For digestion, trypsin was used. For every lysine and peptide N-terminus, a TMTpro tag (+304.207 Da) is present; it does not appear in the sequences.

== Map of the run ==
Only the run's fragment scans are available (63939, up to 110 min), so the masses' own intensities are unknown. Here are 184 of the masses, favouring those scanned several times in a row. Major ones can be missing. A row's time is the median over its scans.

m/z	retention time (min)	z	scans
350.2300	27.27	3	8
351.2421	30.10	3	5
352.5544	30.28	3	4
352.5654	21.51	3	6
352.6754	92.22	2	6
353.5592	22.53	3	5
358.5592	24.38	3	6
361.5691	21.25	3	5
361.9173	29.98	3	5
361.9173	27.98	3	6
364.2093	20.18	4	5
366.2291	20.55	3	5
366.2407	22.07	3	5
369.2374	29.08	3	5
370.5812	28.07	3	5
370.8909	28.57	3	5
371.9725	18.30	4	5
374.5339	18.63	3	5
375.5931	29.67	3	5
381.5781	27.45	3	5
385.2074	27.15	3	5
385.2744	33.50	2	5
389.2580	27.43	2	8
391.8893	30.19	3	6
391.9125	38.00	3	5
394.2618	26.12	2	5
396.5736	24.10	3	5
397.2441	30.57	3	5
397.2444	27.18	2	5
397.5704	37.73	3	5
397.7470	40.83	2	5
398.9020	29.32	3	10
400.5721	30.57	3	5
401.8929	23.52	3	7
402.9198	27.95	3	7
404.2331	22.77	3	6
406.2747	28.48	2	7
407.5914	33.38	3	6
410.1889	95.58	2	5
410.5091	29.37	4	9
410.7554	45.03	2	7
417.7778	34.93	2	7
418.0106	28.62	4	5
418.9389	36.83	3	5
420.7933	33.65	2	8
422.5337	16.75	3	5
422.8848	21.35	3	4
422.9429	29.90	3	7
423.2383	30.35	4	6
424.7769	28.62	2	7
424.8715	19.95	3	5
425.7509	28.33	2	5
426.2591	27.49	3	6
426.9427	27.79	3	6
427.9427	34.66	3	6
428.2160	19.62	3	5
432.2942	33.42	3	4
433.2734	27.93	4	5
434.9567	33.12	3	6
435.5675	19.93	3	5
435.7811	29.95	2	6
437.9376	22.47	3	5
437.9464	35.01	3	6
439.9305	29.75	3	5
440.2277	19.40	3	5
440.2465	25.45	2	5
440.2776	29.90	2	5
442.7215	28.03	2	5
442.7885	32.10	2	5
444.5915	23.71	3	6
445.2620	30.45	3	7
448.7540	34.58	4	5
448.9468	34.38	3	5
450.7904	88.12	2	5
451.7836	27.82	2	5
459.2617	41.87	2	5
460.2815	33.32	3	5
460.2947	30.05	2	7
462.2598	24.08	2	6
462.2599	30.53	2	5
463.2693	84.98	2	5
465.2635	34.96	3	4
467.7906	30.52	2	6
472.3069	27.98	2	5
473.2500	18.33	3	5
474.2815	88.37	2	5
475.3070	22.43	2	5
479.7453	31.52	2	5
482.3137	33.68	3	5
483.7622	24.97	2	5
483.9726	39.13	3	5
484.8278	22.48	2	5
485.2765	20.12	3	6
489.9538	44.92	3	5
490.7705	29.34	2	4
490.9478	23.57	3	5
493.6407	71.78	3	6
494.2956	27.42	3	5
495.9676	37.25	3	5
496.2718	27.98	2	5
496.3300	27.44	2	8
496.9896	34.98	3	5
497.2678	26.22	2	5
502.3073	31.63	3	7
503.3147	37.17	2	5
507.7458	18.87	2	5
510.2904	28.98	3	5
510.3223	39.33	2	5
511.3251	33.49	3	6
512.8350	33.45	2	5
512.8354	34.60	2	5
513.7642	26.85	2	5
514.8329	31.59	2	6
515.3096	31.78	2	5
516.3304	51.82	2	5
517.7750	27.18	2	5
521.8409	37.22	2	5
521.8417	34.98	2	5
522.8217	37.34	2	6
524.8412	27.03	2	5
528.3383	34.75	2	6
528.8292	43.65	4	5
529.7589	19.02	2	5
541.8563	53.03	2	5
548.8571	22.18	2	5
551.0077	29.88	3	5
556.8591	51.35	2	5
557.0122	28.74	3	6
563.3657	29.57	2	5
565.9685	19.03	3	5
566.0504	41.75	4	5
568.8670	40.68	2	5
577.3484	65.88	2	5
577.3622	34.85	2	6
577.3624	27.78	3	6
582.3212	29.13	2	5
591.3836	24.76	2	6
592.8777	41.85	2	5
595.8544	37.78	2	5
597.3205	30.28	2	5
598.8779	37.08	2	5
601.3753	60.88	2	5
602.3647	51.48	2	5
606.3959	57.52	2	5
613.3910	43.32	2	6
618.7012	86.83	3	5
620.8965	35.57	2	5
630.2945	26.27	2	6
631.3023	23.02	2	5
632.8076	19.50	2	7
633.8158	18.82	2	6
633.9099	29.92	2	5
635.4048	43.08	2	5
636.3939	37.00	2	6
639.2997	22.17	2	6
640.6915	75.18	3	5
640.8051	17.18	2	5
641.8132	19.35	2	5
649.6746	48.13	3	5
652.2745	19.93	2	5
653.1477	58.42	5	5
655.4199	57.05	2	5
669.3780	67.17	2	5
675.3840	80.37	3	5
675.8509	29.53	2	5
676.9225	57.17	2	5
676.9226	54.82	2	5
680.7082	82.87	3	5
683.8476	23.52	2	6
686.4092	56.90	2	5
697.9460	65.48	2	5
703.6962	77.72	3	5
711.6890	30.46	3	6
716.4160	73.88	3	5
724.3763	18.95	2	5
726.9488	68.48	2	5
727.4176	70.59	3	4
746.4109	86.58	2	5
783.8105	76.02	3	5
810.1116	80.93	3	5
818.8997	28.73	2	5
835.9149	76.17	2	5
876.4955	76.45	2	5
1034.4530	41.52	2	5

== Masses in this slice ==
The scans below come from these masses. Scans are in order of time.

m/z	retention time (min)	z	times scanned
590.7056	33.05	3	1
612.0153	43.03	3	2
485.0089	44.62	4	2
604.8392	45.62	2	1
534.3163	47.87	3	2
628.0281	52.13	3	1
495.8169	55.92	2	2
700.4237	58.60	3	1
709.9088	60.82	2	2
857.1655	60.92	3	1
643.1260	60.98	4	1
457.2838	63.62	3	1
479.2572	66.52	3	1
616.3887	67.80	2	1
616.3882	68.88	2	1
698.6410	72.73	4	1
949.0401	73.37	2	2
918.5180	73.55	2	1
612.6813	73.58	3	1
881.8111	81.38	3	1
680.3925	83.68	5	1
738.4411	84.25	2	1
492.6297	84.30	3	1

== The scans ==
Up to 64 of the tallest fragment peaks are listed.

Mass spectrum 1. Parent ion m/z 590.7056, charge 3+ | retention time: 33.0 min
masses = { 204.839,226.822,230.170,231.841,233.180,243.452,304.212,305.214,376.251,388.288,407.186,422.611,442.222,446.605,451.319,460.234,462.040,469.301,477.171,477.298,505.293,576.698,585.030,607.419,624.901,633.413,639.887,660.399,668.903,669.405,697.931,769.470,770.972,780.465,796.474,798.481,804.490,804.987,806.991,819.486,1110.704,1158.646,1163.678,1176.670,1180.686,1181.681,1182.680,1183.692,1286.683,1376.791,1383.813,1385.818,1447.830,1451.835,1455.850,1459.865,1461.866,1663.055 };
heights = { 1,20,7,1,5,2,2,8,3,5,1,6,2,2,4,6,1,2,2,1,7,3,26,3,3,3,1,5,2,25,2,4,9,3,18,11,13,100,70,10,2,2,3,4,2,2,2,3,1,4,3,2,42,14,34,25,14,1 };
Assigned peaks: y1 451.32, y2 607.42, y2^2 304.21, y5^2 633.41, y5^3 422.61, y6^2 697.93, b1 376.25, b2 505.29, b3^2 469.30, b6^2 660.40, y5-17^2 624.90, a2 477.30, prec-17^3 585.03, intact tag 305.21
Possible peptides:
- AEKPERK [90%]

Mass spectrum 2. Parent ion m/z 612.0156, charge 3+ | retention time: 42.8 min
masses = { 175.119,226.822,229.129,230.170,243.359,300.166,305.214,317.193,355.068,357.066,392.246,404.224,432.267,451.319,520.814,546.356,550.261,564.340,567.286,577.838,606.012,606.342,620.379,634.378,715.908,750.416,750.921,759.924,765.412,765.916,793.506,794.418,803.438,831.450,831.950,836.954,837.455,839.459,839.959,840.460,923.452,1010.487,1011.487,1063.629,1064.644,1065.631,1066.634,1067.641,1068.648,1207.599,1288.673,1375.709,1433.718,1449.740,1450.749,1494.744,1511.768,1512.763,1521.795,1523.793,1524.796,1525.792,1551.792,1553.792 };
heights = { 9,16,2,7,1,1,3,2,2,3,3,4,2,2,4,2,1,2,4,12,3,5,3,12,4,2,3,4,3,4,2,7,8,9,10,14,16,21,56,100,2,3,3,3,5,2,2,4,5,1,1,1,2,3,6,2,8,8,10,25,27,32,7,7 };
Assigned peaks: y1 175.12, y3 317.19, y4 404.22, y5 567.29, y7 794.42, y8 923.45, y9 1010.49, b1 392.25, b4^2 520.81, b5^2 577.84, b6^2 634.38, b7^2 715.91, y2-17 229.13, y3-17 300.17, y5-17 550.26, b8-18^2 750.42, b8-17^2 750.92, prec-18^3 606.01, prec-17^3 606.34, intact tag 305.21, y9+i 1011.49
Possible peptides:
- SKSENLYSAAR [99%]

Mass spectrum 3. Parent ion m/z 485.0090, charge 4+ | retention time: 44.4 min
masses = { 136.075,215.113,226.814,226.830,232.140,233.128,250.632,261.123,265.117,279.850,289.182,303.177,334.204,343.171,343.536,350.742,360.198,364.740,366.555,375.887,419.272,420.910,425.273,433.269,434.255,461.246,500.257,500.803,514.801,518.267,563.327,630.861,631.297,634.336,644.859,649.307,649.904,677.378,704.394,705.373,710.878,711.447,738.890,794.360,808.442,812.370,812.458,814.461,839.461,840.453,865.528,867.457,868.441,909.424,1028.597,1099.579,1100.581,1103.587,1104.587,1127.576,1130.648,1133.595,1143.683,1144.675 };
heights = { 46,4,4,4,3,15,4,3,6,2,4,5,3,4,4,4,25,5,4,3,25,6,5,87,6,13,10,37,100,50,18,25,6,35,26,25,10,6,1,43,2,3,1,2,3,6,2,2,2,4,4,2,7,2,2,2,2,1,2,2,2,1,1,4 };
Assigned peaks: y2 232.14, y3 303.18, y4 360.20, y5 461.25, y6 518.27, y7 649.31, y8 812.37, y9 909.42, b4^2 364.74, b5 865.53, b5^2 433.27, b5^3 289.18, b6 1028.60, b6^2 514.80, b6^3 343.54, b7^2 563.33, b7^3 375.89, b8^2 644.86, b10^2 738.89, y2-17 215.11, y4-17 343.17, y6-18 500.26, y6-18^2 250.63, y7-18 631.30, y8-18 794.36, b4-17 711.45, int. YP-28 233.13, int. YP 261.12, immonium Y 136.08
Possible peptides:
- GRPLHYPYMGTGAGR [99%]

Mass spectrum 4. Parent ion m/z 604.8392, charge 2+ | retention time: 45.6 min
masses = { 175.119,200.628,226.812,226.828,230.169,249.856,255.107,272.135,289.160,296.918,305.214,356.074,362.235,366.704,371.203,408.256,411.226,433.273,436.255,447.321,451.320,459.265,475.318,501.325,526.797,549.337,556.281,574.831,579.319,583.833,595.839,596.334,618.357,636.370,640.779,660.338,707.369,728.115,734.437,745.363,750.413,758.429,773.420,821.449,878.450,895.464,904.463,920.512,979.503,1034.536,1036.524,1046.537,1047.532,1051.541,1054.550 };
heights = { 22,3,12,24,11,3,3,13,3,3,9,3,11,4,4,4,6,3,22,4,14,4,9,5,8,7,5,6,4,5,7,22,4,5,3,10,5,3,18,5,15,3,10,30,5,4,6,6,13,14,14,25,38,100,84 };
Assigned peaks: y1 175.12, y2 289.16, y4 459.27, y6 660.34, y7 773.42, b1 436.26, b2 549.34, b3 636.37, b4 750.41, b5 821.45, b6 920.51, y2-17 272.14, y3-17 371.20, y5-17 556.28, b3-18 618.36, a1 408.26, prec-18^2 595.84, prec-17^2 596.33, intact tag 305.21
Possible peptides:
- MISNAVNR [99%]

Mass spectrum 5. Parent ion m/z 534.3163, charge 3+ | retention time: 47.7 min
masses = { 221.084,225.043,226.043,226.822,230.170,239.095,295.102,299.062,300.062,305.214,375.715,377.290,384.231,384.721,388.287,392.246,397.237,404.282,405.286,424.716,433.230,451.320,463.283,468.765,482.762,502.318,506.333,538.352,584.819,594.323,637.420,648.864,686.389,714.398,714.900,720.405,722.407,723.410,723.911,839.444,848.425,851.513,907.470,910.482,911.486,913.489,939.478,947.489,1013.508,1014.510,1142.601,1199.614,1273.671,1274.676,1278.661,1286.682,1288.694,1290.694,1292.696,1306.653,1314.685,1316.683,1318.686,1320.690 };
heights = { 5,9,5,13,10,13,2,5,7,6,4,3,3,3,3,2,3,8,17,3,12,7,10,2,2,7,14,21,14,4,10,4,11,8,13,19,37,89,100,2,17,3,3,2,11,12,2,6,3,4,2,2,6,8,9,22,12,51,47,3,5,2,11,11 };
Assigned peaks: y1 451.32, y2 538.35, y3 637.42, y5 851.51, b1 392.25, b2 463.28, b3 594.32, b4^2 375.72, b5^2 433.23, b6^2 482.76, b5-17 848.43, b5-17^2 424.72, b6-17 947.49, intact tag 305.21
Possible peptides:
- SAMRDVVSK [90%]

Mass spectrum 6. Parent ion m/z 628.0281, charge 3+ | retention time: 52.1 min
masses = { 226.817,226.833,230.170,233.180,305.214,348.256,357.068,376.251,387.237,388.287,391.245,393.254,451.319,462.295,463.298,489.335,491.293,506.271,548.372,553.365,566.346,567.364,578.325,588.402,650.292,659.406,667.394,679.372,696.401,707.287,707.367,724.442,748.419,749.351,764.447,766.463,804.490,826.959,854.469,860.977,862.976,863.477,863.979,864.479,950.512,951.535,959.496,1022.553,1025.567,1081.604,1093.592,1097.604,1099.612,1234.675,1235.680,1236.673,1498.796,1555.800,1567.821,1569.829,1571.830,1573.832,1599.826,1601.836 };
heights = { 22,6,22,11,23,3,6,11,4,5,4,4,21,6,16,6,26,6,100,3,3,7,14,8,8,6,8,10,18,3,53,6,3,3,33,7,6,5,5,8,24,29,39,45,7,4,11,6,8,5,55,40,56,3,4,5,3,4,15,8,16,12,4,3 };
Assigned peaks: y6 650.29, y7 749.35, y9 959.50, y10^2 696.40, b1 376.25, b3^2 462.30, b5^2 567.36, b9^2 724.44, b11^2 854.47, a1 348.26, intact tag 305.21
Possible peptides:
- ADKPLVGTGMER [90%]

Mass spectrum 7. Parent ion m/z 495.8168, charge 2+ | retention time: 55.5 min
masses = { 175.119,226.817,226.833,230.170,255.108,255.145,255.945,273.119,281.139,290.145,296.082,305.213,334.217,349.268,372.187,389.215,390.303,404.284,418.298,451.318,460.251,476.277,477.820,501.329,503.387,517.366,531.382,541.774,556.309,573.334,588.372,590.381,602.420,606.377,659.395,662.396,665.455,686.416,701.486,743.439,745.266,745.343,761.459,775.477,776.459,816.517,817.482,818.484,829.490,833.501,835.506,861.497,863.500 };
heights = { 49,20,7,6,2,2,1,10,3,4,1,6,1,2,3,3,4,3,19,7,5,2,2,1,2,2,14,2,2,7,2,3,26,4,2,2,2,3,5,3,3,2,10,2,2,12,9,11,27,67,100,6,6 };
Assigned peaks: none
Possible peptides: none found

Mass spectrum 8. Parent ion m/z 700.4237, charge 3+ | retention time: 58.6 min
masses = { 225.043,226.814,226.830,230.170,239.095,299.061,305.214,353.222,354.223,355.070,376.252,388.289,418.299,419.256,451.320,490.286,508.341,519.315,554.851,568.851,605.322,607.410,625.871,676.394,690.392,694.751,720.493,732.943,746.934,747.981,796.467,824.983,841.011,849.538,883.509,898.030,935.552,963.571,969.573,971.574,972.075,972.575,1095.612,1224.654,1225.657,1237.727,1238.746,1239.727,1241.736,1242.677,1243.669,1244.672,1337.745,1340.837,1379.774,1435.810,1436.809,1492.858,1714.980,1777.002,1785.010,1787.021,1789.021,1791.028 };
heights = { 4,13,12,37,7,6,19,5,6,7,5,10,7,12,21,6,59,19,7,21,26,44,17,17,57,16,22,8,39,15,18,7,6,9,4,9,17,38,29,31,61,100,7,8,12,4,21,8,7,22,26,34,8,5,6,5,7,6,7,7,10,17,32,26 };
Assigned peaks: y1 451.32, y2 508.34, y3 607.41, y4 720.49, y5 849.54, y6 963.57, y8^2 747.98, y10^2 841.01, b1 419.26, b3 605.32, b4^2 519.32, b5^2 568.85, b6^2 625.87, b7 1379.77, b7^2 690.39, b8 1492.86, b8^2 746.93, b9^2 796.47, b10^2 824.98, prec-17^3 694.75, intact tag 305.21
Possible peptides:
- NADKVNEIVGK [99%]

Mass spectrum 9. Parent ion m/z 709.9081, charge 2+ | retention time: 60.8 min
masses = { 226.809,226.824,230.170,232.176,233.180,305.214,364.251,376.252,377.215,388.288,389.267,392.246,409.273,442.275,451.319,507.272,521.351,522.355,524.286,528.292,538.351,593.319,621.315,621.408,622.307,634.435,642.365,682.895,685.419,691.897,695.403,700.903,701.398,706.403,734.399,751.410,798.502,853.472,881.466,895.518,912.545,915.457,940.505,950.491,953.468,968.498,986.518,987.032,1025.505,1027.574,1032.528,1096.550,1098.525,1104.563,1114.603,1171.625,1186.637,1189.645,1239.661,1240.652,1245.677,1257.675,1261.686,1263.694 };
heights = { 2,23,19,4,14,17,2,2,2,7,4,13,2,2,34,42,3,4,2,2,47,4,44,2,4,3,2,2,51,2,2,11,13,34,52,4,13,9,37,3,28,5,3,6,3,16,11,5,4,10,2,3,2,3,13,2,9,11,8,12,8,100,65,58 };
Assigned peaks: y1 451.32, y2 538.35, y3 685.42, y4 798.50, y5 912.55, y6 1027.57, b1 392.25, b2 507.27, b3 621.32, b4 734.40, b5 881.47, b6 968.50, y5-17 895.52, b6-18 950.49, a1 364.25, a3 593.32, a4 706.40, a5 853.47, a6 940.51, prec-18^2 700.90, prec-17^2 701.40, intact tag 305.21
Possible peptides:
- SDNIFSK [99%]

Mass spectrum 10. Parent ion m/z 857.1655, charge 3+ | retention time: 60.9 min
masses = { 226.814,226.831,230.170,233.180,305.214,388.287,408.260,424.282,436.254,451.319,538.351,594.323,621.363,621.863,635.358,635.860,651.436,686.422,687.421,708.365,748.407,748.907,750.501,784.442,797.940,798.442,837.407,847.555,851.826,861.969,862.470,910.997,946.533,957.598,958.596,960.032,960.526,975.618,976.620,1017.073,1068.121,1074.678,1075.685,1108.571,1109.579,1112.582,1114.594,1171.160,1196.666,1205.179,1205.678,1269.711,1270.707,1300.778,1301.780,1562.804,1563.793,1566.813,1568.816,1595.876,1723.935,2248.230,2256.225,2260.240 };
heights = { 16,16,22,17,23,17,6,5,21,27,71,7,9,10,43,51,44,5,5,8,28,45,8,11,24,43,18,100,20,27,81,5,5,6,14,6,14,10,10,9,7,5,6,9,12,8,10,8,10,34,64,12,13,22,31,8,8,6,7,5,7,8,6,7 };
Assigned peaks: y1 451.32, y2 538.35, y3 651.44, y4 750.50, y5 847.56, y5^2 424.28, y6 975.62, y7 1074.68, y9 1300.78, b1 436.25, b3 594.32, b4 708.37, b5 837.41, b6 1269.71, b6^2 635.36, b8^2 748.41, b9^2 797.94, b10^2 861.97, b12^2 960.03, y6-18 957.60, y6-17 958.60, a1 408.26, intact tag 305.21, b6^2+i 635.86, b8^2+i 748.91, b9^2+i 798.44, y6+i 976.62, y7+i 1075.69, b6+i 1270.71, y9+i 1301.78
Possible peptides:
- MGTNEKPEVQPVISK [99%]

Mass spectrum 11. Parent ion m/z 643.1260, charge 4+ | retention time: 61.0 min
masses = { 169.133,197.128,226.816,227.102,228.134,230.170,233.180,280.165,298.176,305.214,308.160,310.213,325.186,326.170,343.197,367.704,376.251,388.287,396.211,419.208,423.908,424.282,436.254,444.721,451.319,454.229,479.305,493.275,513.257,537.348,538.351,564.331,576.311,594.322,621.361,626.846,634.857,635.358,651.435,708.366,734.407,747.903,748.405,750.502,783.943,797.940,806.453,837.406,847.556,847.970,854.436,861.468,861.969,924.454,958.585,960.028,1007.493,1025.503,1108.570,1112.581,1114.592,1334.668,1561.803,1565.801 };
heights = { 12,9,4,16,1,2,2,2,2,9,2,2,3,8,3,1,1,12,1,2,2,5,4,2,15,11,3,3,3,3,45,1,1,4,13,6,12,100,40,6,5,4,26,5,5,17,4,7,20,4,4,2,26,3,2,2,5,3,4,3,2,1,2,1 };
Same neutral mass as scan 10, at another charge and at about the same time. Shared peaks include that scan's b10^2, b12^2, y1, y2, y3, y4, y5 and y5^2.
Assigned peaks: y1 451.32, y2 538.35, y3 651.44, y4 750.50, y5 847.56, y5^2 424.28, b1 436.25, b2 493.28, b3 594.32, b4 708.37, b5 837.41, b6^2 635.36, b8^2 748.41, b9^2 797.94, b10^2 861.97, b12^2 960.03, y6-17 958.59, y6-18^2 479.31, b3-18 576.31, b6-17^2 626.85, int. PV-28 169.13, int. PV 197.13, int. PE 227.10, int. VQ 228.13, int. PEV-18 308.16, int. PVI 310.21, int. VQP 325.19, int. PEV 326.17, int. PEVQ 454.23, intact tag 305.21
Possible peptides:
- MGTNEKPEVQPVISK [99%]

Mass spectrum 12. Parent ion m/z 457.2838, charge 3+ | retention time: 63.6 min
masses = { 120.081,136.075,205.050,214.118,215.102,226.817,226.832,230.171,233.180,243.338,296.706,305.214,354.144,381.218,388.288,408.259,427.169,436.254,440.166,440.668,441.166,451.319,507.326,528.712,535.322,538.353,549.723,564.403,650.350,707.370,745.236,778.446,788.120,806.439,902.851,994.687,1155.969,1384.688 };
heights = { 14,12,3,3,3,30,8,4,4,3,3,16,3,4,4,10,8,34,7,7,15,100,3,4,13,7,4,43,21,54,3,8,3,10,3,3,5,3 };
Assigned peaks: y1 451.32, y2 564.40, b1 436.25, b2 535.32, b3 650.35, b4 707.37, b5 806.44, a1 408.26, a2 507.33, a5 778.45, int. VD 215.10, intact tag 305.21
Possible peptides:
- MVDGVIK [99%]

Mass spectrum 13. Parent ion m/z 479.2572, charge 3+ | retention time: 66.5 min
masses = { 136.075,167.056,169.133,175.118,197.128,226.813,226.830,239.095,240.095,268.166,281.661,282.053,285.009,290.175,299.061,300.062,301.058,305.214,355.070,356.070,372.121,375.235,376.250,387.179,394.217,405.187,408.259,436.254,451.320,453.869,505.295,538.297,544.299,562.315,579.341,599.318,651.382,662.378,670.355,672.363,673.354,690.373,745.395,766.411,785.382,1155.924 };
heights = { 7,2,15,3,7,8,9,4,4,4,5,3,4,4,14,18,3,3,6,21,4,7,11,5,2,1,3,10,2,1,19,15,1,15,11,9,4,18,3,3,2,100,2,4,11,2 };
Assigned peaks: y1 175.12, y3 375.24, y4 538.30, y5 651.38, y6 766.41, b1 436.25, b2 599.32, b3 670.36, b4 785.38, a1 408.26, immonium Y 136.08, intact tag 305.21
Possible peptides:
- MYADIYTVR [99%]

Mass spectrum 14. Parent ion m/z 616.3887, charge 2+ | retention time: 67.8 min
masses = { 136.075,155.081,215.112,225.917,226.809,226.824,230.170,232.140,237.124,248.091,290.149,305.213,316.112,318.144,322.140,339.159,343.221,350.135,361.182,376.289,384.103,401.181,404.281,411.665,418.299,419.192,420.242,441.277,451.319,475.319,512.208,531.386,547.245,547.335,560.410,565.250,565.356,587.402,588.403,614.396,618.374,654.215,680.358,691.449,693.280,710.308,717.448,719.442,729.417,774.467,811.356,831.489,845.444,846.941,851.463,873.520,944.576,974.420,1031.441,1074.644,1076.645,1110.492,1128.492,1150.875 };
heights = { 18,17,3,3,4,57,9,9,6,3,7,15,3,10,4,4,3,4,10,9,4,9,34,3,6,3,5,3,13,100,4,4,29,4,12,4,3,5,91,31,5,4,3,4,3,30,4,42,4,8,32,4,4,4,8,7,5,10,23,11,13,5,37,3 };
Assigned peaks: y6 614.40, y7 729.42, b1 404.28, b3 618.37, b5 774.47, b6 831.49, b7 944.58, y4-17 441.28, a1 376.29, intact tag 305.21
Possible peptides:
- VVDGVGILR [90%]
Further peaks fit a co-eluting peptide: VAIMPGYTYGEEGR (3+), giving y2 232.14, y3 361.18, b2 475.32, y5 547.25, b3 588.40, y6 710.31, b4 719.44, y7 811.36, b6 873.52, y8 974.42, y9 1031.44, y10 1128.49

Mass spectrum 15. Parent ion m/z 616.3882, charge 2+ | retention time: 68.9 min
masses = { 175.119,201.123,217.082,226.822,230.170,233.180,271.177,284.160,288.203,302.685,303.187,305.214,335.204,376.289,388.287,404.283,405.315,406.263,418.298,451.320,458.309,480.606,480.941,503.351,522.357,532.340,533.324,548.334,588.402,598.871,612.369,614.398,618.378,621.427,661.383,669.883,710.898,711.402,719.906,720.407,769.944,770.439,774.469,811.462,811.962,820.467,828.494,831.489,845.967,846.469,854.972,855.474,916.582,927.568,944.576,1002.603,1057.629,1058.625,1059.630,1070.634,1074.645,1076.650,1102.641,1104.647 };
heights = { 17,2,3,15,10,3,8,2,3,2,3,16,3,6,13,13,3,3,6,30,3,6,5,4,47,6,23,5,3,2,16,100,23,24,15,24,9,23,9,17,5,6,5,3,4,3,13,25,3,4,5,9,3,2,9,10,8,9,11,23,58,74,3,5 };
Same precursor as scan 14. Shared peaks include that scan's b1, b3, b5, b6, b7 and y6.
Assigned peaks: y1 175.12, y2 288.20, y4 458.31, y6 614.40, y8 828.49, b1 404.28, b2 503.35, b3 618.38, b5 774.47, b6 831.49, b7 944.58, y2-17 271.18, y8-17 811.46, a1 376.29, a7 916.58, intact tag 305.21
Possible peptides:
- VVDGVGILR [99%]

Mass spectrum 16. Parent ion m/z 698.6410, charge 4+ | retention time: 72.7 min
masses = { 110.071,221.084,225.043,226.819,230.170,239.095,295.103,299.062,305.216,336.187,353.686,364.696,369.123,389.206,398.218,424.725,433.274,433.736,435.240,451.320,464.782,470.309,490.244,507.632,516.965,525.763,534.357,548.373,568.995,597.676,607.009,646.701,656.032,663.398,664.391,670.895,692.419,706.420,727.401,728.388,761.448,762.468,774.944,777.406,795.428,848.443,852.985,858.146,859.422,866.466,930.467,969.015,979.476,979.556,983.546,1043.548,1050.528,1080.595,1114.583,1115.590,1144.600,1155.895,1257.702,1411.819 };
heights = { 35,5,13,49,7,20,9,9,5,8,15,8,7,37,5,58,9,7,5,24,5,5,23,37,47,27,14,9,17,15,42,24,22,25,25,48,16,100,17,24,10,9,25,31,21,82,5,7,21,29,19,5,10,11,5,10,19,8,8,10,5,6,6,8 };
Assigned peaks: y1 451.32, y3 727.40, y7 1144.60, b6^2 464.78, b10^2 670.90, b11 1411.82, b11^2 706.42, b12^2 774.94, b12^3 516.97, b14^2 852.99, b14^3 569.00, b15^3 607.01, b16^2 983.55, b16^3 656.03, y2-64 534.36, y3-64 663.40, y4-64 762.47, y7-64 1080.60, immonium H 110.07, intact tag 305.22
Possible peptides:
- LRPGAELLEGAHVGNFVEM[Oxidation]K [99%]
Further peaks fit a co-eluting peptide: QGTDAAMALAMGHVM[Oxidation]LR (3+), giving y3 435.24, y6 728.39, b5 777.41, b6 848.44, y7 859.42, y8 930.47, y9 1043.55, y10 1114.58

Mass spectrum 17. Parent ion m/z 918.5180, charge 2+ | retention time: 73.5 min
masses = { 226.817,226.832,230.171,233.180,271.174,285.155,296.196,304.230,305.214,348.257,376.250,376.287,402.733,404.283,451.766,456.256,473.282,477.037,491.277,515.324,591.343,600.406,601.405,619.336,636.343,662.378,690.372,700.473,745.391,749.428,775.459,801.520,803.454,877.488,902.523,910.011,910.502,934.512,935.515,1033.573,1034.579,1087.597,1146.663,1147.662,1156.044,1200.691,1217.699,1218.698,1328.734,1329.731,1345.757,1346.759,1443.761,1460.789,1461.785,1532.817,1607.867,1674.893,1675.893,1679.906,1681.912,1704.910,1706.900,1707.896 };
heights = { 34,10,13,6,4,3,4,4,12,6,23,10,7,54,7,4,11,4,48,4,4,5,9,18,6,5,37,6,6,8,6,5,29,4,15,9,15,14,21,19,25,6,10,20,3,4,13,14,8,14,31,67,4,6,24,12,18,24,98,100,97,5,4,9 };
Assigned peaks: y5 473.28, y6 636.34, y7 749.43, y8 877.49, y9 934.51, y10 1033.57, y11 1146.66, y12 1217.70, y13 1345.76, y14 1460.79, b1 376.25, b2 491.28, b3 619.34, b4 690.37, b5 803.45, b6 902.52, b8 1087.60, b9 1200.69, y2-17 271.17, y5-17 456.26, y13-17 1328.73, y14-17 1443.76, a1 348.26, a3 591.34, a4 662.38, a5 775.46, prec-17^2 910.01, int. VGQ 285.16, intact tag 305.21, y12+i 1218.70
Possible peptides:
- ADQAIVGQLYGAGIR [99%]

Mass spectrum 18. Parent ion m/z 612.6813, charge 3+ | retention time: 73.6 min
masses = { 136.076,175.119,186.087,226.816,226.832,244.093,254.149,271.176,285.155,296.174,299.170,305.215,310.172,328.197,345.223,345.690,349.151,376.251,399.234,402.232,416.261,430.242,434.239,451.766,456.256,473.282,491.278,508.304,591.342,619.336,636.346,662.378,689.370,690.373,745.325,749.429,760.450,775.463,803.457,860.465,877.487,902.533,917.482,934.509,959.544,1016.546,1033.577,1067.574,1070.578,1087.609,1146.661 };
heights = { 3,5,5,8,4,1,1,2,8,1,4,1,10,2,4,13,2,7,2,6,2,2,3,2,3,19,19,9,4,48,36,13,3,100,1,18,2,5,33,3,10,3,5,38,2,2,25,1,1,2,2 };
The same neutral mass as scan 17, at another charge and at about the same time. Recurring here: scan 17's b8, y5, y6, y7, y8, y9, y10 and y11.
Assigned peaks: y1 175.12, y3 345.22, y4 416.26, y5 473.28, y6 636.35, y7 749.43, y8 877.49, y9 934.51, y10 1033.58, y11 1146.66, b1 376.25, b2 491.28, b3 619.34, b4 690.37, b5 803.46, b6 902.53, b7 959.54, b8 1087.61, y2-17 271.18, y3-17 328.20, y4-17 399.23, y5-17 456.26, y8-17 860.47, y9-17 917.48, y10-17 1016.55, b8-17 1070.58, a3 591.34, a4 662.38, a5 775.46, int. GQ 186.09, int. DQ 244.09, int. VGQ 285.16, int. GQL 299.17, int. YGAG 349.15, immonium Y 136.08, intact tag 305.22
Possible peptides:
- ADQAIVGQLYGAGIR [99%]

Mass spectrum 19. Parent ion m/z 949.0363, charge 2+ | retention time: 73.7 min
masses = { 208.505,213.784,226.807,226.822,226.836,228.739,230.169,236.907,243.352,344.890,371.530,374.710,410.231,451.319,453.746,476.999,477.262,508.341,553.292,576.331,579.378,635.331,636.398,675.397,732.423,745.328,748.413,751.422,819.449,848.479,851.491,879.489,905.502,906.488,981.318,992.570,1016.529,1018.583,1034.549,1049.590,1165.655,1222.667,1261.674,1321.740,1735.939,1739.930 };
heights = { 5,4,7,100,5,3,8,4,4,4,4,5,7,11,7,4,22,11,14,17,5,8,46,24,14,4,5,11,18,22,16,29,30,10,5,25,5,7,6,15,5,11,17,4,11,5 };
Assigned peaks: y1 451.32, y2 508.34, y3 579.38, y5 879.49, y6 992.57, b6 905.50, b7 1018.58
Possible peptides:
- IDTAAELYHAGK [65%]

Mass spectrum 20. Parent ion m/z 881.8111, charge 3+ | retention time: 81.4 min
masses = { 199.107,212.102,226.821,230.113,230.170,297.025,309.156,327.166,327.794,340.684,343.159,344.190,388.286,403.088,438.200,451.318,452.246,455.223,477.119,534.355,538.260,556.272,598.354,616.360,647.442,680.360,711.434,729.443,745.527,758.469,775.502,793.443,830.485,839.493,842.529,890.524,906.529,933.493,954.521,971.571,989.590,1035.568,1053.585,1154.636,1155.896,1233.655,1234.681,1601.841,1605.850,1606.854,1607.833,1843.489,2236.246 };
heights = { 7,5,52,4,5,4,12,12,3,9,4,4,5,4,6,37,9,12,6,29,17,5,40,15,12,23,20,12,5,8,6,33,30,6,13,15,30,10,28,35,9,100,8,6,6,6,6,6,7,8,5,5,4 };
Assigned peaks: y1 451.32, y2 598.35, y3 711.43, y4 839.49, y5 954.52, y6 1053.59, y7 1154.64, b1 452.25, b3 680.36, b4 793.44, b5 906.53, b6 1035.57, b8 1233.66, y2-64 534.36, y3-64 647.44, y4-64 775.50, y5-64 890.52, y6-64 989.59, b3-64 616.36, b4-64 729.44, b5-64 842.53, b6-64 971.57, int. PT 199.11, int. TQ-18 212.10, int. TQ 230.11, int. PTQ-18 309.16, int. PTQ 327.17, int. VDQ 343.16, int. PTQQ 455.22, int. PTQQT 556.27
Possible peptides:
- M[Oxidation]LDILEPTQQTVDQLM[Oxidation]K [99%]

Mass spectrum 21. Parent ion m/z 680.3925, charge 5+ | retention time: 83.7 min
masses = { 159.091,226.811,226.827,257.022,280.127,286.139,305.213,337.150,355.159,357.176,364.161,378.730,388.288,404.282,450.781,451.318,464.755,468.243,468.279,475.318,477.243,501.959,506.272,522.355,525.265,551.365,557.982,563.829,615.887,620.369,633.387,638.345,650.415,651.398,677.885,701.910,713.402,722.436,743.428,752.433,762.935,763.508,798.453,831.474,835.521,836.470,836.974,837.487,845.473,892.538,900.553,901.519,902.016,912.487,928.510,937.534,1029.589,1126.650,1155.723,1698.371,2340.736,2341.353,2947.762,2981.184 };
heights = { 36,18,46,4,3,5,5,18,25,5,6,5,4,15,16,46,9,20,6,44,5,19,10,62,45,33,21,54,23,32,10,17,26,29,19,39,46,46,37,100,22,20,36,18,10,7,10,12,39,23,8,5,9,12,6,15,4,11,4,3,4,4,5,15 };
Assigned peaks: y1 451.32, y2 522.36, y3 650.42, y5 900.55, y5^2 450.78, y6 1029.59, y7 1126.65, y7^2 563.83, y8^2 620.37, y9^2 677.89, y10^2 713.40, y11^2 762.94, y12^2 798.45, b1 404.28, b2 475.32, b5^2 551.37, b6^2 615.89, b8^2 701.91, b9^2 752.43, b10^2 845.47, b11^2 902.02, b12^2 937.53, y3-17 633.39, b9-18^2 743.43, b10-18^2 836.47, int. VAD 286.14, int. AVAD 357.18, int. PEH 364.16, int. LPEH 477.24, immonium W 159.09, intact tag 305.21, b10-18^2+i 836.97
Possible peptides:
- VAPPKEGDTWLAVADLPEHLQAK [99%]

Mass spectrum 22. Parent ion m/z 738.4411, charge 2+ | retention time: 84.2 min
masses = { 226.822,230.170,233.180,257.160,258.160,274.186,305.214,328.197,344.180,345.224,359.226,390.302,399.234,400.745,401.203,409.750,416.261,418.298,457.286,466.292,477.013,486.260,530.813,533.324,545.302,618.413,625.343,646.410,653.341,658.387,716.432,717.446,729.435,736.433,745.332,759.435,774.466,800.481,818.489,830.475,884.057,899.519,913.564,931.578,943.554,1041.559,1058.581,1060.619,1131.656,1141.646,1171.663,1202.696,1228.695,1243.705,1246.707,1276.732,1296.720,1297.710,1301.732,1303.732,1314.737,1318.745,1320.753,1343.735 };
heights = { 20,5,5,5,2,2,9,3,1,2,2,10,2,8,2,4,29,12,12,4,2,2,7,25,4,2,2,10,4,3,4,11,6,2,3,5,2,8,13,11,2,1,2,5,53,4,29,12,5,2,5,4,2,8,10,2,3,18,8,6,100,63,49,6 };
Assigned peaks: y2 274.19, y3 345.22, y4 416.26, y5 545.30, y6 658.39, y7 759.44, y8 830.48, y9 943.55, y10 1058.58, b1 418.30, b2 533.32, b3 646.41, b4 717.45, b5 818.49, b6 931.58, b7 1060.62, b8 1131.66, b9 1202.70, y2-17 257.16, y3-17 328.20, y4-17 399.23, y10-17 1041.56, b5-18 800.48, b6-18 913.56, a1 390.30, a3 618.41, prec-18^2 729.44, int. TLE 344.18, int. DIAT 401.20, intact tag 305.21
Possible peptides:
- IDIATLEAAVR [99%]

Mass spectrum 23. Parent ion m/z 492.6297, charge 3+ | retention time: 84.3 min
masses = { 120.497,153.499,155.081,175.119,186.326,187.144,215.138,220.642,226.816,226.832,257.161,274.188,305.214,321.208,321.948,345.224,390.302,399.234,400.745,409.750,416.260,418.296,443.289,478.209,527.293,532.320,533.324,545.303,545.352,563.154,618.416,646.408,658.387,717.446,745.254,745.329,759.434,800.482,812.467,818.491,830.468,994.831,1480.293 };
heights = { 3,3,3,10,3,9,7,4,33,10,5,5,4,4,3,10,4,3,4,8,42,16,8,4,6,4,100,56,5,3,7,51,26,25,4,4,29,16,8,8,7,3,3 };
The same neutral mass as scan 22, at another charge and at about the same time. Shared peaks include that scan's b5, y2, y3, y4, y5, y6, y7 and y8.
Assigned peaks: y1 175.12, y2 274.19, y3 345.22, y4 416.26, y5 545.30, y6 658.39, y7 759.43, y8 830.47, b1 418.30, b2 533.32, b3 646.41, b4 717.45, b5 818.49, y2-17 257.16, y4-17 399.23, y5-18 527.29, y8-18 812.47, b5-18 800.48, a1 390.30, a3 618.42, int. TL-28 187.14, int. TL 215.14, intact tag 305.21
Possible peptides:
- IDIATLEAAVR [99%]

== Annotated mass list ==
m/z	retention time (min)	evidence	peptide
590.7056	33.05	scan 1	AEKPERK
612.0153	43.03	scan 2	SKSENLYSAAR
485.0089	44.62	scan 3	GRPLHYPYMGTGAGR
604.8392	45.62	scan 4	MISNAVNR
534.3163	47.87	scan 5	SAMRDVVSK
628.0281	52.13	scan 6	ADKPLVGTGMER
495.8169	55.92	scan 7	no label
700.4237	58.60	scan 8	NADKVNEIVGK
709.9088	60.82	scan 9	SDNIFSK
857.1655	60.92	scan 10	MGTNEKPEVQPVISK
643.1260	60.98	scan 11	MGTNEKPEVQPVISK
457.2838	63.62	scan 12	MVDGVIK
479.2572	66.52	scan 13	MYADIYTVR
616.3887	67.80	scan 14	VVDGVGILR
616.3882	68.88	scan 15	VVDGVGILR
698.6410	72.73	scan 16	LRPGAELLEGAHVGNFVEM[Oxidation]K
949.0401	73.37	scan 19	IDTAAELYHAGK (uncertain)
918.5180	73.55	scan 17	ADQAIVGQLYGAGIR
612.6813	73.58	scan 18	ADQAIVGQLYGAGIR
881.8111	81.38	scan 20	M[Oxidation]LDILEPTQQTVDQLM[Oxidation]K
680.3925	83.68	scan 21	VAPPKEGDTWLAVADLPEHLQAK
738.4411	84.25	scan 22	IDIATLEAAVR
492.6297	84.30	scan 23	IDIATLEAAVR